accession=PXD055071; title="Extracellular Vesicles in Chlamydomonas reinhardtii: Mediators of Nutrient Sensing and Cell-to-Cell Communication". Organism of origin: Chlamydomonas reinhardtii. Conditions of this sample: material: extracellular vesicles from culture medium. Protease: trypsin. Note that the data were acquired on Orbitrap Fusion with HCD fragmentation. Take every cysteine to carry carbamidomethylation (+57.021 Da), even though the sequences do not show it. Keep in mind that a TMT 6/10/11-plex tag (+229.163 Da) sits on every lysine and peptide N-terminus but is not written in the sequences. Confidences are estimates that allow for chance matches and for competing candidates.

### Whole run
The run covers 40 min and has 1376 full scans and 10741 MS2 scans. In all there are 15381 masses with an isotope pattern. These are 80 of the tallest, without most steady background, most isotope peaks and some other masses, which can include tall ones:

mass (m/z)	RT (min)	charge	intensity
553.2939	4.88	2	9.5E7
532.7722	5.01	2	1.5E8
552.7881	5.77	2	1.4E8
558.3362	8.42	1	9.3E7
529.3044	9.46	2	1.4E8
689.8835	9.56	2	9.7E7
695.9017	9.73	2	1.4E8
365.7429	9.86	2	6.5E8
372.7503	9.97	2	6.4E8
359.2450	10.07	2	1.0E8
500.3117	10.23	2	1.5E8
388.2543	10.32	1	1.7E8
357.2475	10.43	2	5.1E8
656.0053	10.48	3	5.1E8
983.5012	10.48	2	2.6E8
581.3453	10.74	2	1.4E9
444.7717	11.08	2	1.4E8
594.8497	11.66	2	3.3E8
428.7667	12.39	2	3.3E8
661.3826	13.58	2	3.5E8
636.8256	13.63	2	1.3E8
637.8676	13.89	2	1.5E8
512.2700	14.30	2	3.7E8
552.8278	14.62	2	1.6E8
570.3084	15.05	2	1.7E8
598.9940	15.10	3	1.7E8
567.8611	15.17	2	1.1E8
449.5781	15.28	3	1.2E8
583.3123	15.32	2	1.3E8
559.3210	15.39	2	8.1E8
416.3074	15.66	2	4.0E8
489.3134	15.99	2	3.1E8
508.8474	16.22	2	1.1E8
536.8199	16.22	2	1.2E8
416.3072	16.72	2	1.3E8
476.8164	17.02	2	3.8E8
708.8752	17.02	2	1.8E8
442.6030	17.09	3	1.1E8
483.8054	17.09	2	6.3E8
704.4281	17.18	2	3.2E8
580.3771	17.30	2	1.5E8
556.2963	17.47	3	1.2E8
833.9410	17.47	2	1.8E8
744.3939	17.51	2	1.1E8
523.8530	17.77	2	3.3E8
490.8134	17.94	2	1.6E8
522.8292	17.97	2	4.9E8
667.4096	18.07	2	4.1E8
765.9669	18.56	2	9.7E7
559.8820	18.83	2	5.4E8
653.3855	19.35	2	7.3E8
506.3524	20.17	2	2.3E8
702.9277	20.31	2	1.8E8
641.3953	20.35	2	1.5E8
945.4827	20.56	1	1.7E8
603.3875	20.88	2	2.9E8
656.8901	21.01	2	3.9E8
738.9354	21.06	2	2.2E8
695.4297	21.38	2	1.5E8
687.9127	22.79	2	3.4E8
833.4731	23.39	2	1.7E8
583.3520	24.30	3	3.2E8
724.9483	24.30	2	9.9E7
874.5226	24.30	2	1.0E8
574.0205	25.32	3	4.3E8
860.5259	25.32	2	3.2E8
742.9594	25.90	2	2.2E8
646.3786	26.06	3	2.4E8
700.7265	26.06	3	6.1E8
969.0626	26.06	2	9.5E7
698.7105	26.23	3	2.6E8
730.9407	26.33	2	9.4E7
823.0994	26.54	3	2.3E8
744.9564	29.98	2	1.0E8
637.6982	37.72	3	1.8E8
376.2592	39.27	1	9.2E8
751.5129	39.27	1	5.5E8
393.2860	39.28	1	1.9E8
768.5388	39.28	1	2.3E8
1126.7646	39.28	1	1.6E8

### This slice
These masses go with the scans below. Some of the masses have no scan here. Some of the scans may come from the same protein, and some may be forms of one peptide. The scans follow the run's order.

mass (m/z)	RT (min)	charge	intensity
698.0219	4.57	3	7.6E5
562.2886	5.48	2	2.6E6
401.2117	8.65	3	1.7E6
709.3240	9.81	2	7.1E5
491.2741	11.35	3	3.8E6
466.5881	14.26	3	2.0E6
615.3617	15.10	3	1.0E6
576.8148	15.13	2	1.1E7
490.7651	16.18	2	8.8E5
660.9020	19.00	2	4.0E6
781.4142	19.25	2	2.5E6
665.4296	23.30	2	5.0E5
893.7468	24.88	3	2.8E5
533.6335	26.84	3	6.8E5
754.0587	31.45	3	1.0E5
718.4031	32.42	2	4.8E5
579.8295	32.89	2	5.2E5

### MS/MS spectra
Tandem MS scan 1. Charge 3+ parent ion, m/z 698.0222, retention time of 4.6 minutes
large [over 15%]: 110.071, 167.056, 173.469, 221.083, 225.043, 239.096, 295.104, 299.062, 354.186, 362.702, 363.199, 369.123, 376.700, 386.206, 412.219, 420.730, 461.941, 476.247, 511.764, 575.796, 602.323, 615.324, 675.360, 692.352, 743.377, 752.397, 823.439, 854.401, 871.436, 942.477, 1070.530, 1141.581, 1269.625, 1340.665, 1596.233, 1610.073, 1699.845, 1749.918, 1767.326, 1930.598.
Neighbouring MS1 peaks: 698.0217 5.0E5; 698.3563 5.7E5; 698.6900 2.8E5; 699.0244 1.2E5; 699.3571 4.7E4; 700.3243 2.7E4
Best hit: EQQHAQAQAQQSQQPR (99%)
Fragment annotation: y6 = 743.377, y7 = 871.436, y8 = 942.477, y9 = 1070.530, y10 = 1141.581, y11 = 1269.625, y12 = 1340.665, b3 = 615.324, b4 = 752.397, b4^2 = 376.700, b5 = 823.439, b5^2 = 412.219, b6^2 = 476.247, b7^2 = 511.764, b8^2 = 575.796, y7-NH3 = 854.401, precursor-NH3^3 = 692.352, Imm-H = 110.071

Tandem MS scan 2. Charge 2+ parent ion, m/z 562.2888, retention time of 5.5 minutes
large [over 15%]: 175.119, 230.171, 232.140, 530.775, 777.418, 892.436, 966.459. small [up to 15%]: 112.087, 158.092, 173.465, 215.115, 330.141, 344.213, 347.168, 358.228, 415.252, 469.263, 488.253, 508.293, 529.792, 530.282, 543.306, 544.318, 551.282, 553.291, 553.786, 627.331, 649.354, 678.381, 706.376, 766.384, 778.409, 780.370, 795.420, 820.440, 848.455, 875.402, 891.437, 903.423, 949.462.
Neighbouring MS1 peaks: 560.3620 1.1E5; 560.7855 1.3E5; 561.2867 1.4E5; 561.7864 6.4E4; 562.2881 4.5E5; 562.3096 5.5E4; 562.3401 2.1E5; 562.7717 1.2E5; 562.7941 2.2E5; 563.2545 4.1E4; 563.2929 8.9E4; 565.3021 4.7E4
Best hit: NAQYAN(deam)GR (99%)
Fragment annotation: y1 = 175.119, y2 = 232.140, y3 = 347.168, y7 = 780.370, b1 = 344.213, b2 = 415.252, b3 = 543.306, b4 = 706.376, b5 = 777.418, b6 = 892.436, b7 = 949.462, y1-NH3 = 158.092, y2-NH3 = 215.115, y3-NH3 = 330.141, b6-NH3 = 875.402, a4 = 678.381, precursor-H2O^2 = 553.291, precursor-NH3^2 = 553.786, Imm-R-NH3 = 112.087, cleaved tag = 230.171

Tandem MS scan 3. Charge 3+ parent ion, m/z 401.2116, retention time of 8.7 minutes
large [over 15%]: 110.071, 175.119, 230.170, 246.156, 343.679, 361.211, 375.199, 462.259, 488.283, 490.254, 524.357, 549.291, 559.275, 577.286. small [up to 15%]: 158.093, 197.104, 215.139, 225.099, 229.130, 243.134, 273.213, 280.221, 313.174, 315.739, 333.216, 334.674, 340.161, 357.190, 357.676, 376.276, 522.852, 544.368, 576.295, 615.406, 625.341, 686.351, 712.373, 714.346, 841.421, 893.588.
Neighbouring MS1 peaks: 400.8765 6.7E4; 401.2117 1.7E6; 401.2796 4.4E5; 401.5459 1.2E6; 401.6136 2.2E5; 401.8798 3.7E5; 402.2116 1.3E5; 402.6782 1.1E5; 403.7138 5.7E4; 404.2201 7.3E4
Best hit: MESHLEAR (99%)
Fragment annotation: y1 = 175.119, y2 = 246.156, y3 = 375.199, y4 = 488.283, y5 = 625.341, y5^2 = 313.174, y6 = 712.373, y7 = 841.421, b1 = 361.211, b2 = 490.254, b3 = 577.286, b4 = 714.346, b4^2 = 357.676, y1-NH3 = 158.093, y2-NH3 = 229.130, y3-H2O = 357.190, b3-H2O = 559.275, a1 = 333.216, a2 = 462.259, a3 = 549.291, a4 = 686.351, internal SH-CO = 197.104, internal LE-CO = 215.139, internal SH = 225.099, internal LE = 243.134, Imm-H = 110.071, cleaved tag = 230.170

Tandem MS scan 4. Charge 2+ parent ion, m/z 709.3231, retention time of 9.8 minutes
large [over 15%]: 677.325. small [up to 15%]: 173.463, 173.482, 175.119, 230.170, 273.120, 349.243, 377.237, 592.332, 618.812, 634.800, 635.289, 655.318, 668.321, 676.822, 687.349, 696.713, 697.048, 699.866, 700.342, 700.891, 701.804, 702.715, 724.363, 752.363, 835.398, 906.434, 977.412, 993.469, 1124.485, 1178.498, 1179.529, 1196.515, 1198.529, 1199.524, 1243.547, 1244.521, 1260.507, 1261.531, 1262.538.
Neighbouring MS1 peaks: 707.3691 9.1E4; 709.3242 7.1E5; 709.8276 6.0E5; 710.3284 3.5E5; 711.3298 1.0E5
Best hit: FGGTCM(ox)ASADR (60%); or none of these (40%)
Fragment annotation: y1 = 175.119, b1 = 377.237, b4 = 592.332, b5 = 752.363, b10 = 1243.547, y2-NH3 = 273.120, y10-CH4SO = 977.412, b6-CH4SO = 835.398, b7-CH4SO = 906.434, b8-CH4SO = 993.469, b10-CH4SO = 1179.529, a1 = 349.243, a5 = 724.363, precursor-CH4SO^2 = 677.325, cleaved tag = 230.170

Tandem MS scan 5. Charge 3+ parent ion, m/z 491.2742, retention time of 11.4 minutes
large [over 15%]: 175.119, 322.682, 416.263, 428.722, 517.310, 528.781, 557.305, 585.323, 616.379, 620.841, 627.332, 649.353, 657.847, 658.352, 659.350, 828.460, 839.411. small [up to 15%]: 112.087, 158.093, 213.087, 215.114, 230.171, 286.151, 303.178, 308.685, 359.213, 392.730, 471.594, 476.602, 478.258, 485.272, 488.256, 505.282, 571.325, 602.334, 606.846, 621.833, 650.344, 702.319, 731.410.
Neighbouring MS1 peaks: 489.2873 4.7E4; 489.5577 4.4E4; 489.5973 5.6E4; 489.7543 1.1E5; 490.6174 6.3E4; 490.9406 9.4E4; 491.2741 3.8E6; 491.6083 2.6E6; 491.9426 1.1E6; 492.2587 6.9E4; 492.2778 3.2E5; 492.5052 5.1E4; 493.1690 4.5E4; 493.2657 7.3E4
Best hit: EERPDVTLAGR (99%)
Fragment annotation: y1 = 175.119, y3 = 303.178, y4 = 416.263, y5 = 517.310, y6 = 616.379, y7 = 731.410, y8 = 828.460, y10^2 = 557.305, b1 = 359.213, b2 = 488.256, b3^2 = 322.682, b5^2 = 428.722, b6^2 = 478.258, b7^2 = 528.781, b8^2 = 585.323, b9^2 = 620.841, b10^2 = 649.353, y1-NH3 = 158.093, y2-NH3 = 215.114, y3-NH3 = 286.151, b3-NH3 = 627.332, b5-NH3 = 839.411, precursor-H2O^3 = 485.272, internal PD = 213.087, Imm-R-NH3 = 112.087, cleaved tag = 230.171

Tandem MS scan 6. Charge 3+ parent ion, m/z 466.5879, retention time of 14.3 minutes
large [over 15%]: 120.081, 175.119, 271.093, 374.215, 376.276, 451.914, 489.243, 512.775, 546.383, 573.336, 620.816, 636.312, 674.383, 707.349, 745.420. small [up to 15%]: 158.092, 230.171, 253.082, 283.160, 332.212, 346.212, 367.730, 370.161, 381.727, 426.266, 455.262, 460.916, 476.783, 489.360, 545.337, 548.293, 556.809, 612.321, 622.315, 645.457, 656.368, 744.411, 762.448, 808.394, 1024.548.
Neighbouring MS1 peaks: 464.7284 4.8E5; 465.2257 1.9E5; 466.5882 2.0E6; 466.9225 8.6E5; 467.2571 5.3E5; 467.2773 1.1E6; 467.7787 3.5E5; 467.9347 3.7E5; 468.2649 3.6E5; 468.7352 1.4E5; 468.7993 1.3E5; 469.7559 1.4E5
Best hit: RGFTAFDAQR (99%)
Fragment annotation: y1 = 175.119, y3 = 374.215, y4 = 489.243, y5 = 636.312, y6 = 707.349, y7 = 808.394, b4^2 = 346.212, b5 = 762.448, b5^2 = 381.727, b6^2 = 455.262, b7 = 1024.548, b7^2 = 512.775, b8^2 = 548.293, b9^2 = 612.321, y1-NH3 = 158.092, b2-NH3 = 426.266, b3-NH3 = 573.336, b4-NH3 = 674.383, b5-NH3 = 745.420, precursor-NH3^3 = 460.916, Imm-F = 120.081, cleaved tag = 230.171

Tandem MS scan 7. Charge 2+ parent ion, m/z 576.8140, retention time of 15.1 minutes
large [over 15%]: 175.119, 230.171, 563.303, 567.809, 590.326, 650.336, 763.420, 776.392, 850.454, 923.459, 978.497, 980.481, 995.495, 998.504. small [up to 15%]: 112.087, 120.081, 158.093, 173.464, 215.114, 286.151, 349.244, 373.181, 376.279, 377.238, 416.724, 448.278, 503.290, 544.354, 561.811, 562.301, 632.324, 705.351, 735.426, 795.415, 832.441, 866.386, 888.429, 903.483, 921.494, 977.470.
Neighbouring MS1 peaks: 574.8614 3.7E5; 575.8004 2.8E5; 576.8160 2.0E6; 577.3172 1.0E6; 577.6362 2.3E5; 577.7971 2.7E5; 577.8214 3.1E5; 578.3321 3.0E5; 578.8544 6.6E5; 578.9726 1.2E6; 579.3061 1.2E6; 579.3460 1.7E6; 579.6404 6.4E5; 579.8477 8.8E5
Best hit: FADSISAGR (99%)
Fragment annotation: y1 = 175.119, y5 = 503.290, y6 = 590.326, y7 = 705.351, y8 = 776.392, b1 = 377.238, b2 = 448.278, b3 = 563.303, b4 = 650.336, b5 = 763.420, b6 = 850.454, b7 = 921.494, b8 = 978.497, y1-NH3 = 158.093, y2-NH3 = 215.114, y3-NH3 = 286.151, y4-NH3 = 373.181, b4-H2O = 632.324, b6-H2O = 832.441, b7-H2O = 903.483, a1 = 349.244, a5 = 735.426, precursor-H2O^2 = 567.809, Imm-R-NH3 = 112.087, Imm-F = 120.081, cleaved tag = 230.171

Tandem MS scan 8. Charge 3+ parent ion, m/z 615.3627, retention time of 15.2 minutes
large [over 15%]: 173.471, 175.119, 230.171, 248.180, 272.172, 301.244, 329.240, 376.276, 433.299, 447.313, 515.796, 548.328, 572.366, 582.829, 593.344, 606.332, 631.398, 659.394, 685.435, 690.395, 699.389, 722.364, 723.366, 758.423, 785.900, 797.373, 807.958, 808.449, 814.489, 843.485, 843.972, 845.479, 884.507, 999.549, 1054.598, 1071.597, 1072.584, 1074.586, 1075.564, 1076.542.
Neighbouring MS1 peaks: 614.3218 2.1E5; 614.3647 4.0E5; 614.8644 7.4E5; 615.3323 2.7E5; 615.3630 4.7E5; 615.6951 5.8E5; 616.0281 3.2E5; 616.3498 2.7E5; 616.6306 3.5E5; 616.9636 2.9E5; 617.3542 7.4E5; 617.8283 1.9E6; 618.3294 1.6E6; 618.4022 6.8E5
Best hit: VSGVIETNRPDAK (99%)
Fragment annotation: y1 = 376.276, y2 = 447.313, y4 = 659.394, y7^2 = 515.796, y12^2 = 758.423, b1 = 329.240, b4 = 572.366, b5 = 685.435, b6 = 814.489, b9^2 = 593.344, b11^2 = 699.389, a1 = 301.244, cleaved tag = 230.171

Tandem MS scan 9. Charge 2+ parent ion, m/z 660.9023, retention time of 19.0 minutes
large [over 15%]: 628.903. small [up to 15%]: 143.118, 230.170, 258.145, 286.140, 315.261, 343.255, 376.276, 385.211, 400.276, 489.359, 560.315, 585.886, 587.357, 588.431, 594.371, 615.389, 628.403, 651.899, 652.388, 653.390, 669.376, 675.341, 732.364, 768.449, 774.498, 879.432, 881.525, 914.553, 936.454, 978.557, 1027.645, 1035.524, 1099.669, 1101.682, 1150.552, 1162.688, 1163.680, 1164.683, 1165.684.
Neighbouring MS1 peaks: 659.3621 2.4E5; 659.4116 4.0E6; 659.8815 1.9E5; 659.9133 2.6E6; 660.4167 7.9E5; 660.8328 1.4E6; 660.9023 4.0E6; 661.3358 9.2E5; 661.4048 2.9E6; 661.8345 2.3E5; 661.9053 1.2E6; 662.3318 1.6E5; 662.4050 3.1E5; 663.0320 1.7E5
Best hit: LGM(ox)GEVIK (90%)
Fragment annotation: y1 = 376.276, y2 = 489.359, y3 = 588.431, y5 = 774.498, y7 = 978.557, b1 = 343.255, b2 = 400.276, y7-CH4SO = 914.553, b5-CH4SO = 669.376, b6-CH4SO = 768.449, b7-CH4SO = 881.525, a1 = 315.261, precursor-CH4SO^2 = 628.903, precursor-H2O^2 = 651.899, precursor-NH3^2 = 652.388, cleaved tag = 230.170

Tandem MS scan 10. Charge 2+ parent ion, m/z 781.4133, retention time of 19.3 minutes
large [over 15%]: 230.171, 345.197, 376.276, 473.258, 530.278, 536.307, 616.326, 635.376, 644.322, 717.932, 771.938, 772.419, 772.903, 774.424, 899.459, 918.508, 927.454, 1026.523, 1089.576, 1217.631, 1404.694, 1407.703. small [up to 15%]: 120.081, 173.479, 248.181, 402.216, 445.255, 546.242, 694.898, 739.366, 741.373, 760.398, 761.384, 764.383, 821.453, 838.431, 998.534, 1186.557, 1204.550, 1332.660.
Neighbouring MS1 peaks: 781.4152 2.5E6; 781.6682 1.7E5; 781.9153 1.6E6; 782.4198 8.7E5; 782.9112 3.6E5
Best hit: DGAGNPWVCK (99%)
Fragment annotation: y1 = 376.276, y2 = 536.307, y3 = 635.376, y4 = 821.453, y5 = 918.508, y7 = 1089.576, y9 = 1217.631, b1 = 345.197, b2 = 402.216, b3 = 473.258, b4 = 530.278, b5 = 644.322, b6 = 741.373, b7 = 927.454, b8 = 1026.523, b9 = 1186.557, a5 = 616.326, a7 = 899.459, a8 = 998.534, precursor-NH3^2 = 772.903, cleaved tag = 230.171

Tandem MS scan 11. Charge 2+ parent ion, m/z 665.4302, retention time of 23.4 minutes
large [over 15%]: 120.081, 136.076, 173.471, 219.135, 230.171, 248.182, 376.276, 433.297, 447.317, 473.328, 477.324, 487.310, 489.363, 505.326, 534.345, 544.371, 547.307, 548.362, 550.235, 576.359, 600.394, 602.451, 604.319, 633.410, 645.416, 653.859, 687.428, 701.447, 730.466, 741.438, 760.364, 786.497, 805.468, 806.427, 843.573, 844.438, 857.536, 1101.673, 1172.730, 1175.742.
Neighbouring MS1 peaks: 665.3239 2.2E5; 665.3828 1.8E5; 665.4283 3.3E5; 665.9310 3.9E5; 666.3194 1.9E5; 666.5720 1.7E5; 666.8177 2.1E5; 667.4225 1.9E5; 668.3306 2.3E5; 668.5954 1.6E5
Best hit: GSILSVAPK (90%)
Fragment annotation: y1 = 376.276, y2 = 473.328, y3 = 544.371, y5 = 730.466, b3 = 487.310, b4 = 600.394, b5 = 687.428, b6 = 786.497, b7 = 857.536, cleaved tag = 230.171

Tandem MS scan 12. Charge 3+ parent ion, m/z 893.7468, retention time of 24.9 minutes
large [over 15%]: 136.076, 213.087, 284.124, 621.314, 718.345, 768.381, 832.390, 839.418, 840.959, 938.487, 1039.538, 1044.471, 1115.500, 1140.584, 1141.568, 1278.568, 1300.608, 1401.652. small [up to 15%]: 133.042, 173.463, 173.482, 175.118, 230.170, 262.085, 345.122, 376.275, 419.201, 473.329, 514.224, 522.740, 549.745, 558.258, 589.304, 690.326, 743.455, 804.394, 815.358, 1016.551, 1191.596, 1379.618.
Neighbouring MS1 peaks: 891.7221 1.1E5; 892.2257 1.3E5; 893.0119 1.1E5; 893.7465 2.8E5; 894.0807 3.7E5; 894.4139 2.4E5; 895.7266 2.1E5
Best hit: EETENPDAYTCTTVAFGQNFR (99%)
Fragment annotation: y1 = 175.118, y5 = 621.314, y6 = 768.381, y7 = 839.418, y8 = 938.487, y9 = 1039.538, y10 = 1140.584, y11 = 1300.608, y12 = 1401.652, b3 = 589.304, b4 = 718.345, b5 = 832.390, b7 = 1044.471, b8 = 1115.500, b9 = 1278.568, b10 = 1379.618, y3-NH3 = 419.201, b5-NH3 = 815.358, a5 = 804.394, internal PD = 213.087, internal TC = 262.085, internal PDA = 284.124, Imm-C(cam) = 133.042, Imm-Y = 136.076, cleaved tag = 230.170

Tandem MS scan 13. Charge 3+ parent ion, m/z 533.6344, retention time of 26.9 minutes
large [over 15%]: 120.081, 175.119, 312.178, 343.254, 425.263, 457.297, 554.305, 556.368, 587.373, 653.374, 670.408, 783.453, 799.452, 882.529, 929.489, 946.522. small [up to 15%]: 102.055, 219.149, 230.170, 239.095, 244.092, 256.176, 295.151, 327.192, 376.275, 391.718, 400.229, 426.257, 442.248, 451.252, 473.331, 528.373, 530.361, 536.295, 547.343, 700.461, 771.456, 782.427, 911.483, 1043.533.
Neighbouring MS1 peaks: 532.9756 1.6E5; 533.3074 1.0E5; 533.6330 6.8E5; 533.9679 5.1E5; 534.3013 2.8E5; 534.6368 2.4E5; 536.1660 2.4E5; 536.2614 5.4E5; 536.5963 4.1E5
Best hit: LNVNEFVELHR (99%)
Fragment annotation: y1 = 175.119, y2 = 312.178, y3 = 425.263, y4 = 554.305, y5 = 653.374, y5^2 = 327.192, y7 = 929.489, y8 = 1043.533, b1 = 343.254, b2 = 457.297, b3 = 556.368, b4 = 670.408, b5 = 799.452, b6 = 946.522, y2-NH3 = 295.151, y4-H2O = 536.295, y6-H2O^2 = 391.718, y7-H2O = 911.483, b5-NH3 = 782.427, a3 = 528.373, a5 = 771.456, internal NE = 244.092, Imm-E = 102.055, Imm-F = 120.081, cleaved tag = 230.170

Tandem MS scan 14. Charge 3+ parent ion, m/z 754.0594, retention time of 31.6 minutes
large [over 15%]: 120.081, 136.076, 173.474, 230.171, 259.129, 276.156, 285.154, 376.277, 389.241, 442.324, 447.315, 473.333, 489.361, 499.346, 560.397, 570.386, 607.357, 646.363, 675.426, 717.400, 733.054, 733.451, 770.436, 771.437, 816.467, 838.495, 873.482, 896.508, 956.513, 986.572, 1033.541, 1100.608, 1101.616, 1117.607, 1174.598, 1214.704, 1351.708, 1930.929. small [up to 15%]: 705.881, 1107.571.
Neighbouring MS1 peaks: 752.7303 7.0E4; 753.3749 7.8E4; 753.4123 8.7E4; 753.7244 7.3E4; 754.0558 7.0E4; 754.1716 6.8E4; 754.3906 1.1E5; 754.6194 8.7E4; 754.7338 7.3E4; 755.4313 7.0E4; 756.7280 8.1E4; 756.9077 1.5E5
Best hit: VLQYYYDTM(ox)YDAIK (99%)
Fragment annotation: y1 = 376.277, y2 = 489.361, y3 = 560.397, y4 = 675.426, y5 = 838.495, b2 = 442.324, b3 = 570.386, b4 = 733.451, b5 = 896.508, b7 = 1174.598, Imm-Y = 136.076, cleaved tag = 230.171

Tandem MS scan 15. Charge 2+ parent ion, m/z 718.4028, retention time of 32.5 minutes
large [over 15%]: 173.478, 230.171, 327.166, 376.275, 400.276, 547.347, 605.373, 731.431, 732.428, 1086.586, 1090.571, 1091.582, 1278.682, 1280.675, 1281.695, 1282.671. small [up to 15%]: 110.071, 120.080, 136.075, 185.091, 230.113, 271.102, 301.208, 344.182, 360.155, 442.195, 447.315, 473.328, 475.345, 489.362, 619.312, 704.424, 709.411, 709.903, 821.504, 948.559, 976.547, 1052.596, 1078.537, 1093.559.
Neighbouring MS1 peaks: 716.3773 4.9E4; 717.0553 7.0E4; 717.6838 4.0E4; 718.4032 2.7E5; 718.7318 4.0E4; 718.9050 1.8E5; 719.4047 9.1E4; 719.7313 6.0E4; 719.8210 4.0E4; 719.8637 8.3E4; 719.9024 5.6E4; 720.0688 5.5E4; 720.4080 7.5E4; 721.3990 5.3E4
Best hit: none found

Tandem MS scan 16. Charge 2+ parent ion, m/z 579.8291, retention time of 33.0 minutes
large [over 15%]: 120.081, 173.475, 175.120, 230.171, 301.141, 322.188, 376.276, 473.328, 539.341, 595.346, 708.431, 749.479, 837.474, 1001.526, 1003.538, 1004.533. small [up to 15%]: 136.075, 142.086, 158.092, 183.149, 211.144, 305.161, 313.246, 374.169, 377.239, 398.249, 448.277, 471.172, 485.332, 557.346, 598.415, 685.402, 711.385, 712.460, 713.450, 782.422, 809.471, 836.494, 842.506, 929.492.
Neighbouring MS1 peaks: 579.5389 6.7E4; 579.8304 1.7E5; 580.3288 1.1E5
Best hit: FAFIEFR (99%)
Fragment annotation: y1 = 175.120, y2 = 322.188, y5 = 711.385, y6 = 782.422, b1 = 377.239, b2 = 448.277, b3 = 595.346, b4 = 708.431, b5 = 837.474, y1-NH3 = 158.092, y2-NH3 = 305.161, Imm-F = 120.081, cleaved tag = 230.171

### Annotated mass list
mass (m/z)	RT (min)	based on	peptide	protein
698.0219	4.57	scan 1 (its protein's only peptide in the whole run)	EQQHAQAQAQQSQQPR	Uncharacterized protein (A0A2K3DZM9) (rests on one peptide)
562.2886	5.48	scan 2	NAQYAN(deam)GR	CAH2
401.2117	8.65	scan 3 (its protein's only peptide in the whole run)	MESHLEAR	MS1 (rests on one peptide)
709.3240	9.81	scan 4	FGGTCM(ox)ASADR (uncertain)	ACT domain-containing protein (A0A2K3CNJ5), if the peptide is right
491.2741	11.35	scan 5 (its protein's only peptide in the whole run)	EERPDVTLAGR	Large ribosomal subunit protein uL4c (Q84U22) (rests on one peptide)
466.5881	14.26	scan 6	RGFTAFDAQR	EF-hand domain-containing protein (A8IXR2)
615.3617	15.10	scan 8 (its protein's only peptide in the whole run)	VSGVIETNRPDAK	26S proteasome regulatory subunit RPN7 (A0A2K3D0E5) (rests on one peptide)
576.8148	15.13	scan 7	FADSISAGR	ACT domain-containing protein (A0A2K3CNJ5)
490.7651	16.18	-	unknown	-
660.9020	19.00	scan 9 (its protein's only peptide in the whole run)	LGM(ox)GEVIK	peptidylprolyl isomerase (A8HUK0) (rests on one peptide)
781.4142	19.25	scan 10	DGAGNPWVCK	CAH2
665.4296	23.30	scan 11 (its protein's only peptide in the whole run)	GSILSVAPK	cax1 (rests on one peptide)
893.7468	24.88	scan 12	EETENPDAYTCTTVAFGQNFR	CAH2
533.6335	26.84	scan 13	LNVNEFVELHR	EF-hand domain-containing protein (A8IXR2)
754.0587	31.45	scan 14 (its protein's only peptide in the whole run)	VLQYYYDTM(ox)YDAIK	FAS1 domain-containing protein (A0A2K3CS22) (rests on one peptide)
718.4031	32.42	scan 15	unknown	-
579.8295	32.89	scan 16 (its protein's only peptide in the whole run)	FAFIEFR	RRM domain-containing protein (A0A2K3D6A2) (rests on one peptide)

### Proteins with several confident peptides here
- Scans 2, 10 and 12: 3 peptides of Carbonic anhydrase 2 (CAH2, P24258). These scans cover residues 53-62 and 344-372 of its 380 residues.
- Scans 6 and 13: 2 peptides of EF-hand domain-containing protein (CHLRE_03g200000v5, A8IXR2). These scans cover residues 60-70 and 142-151 of its 170 residues.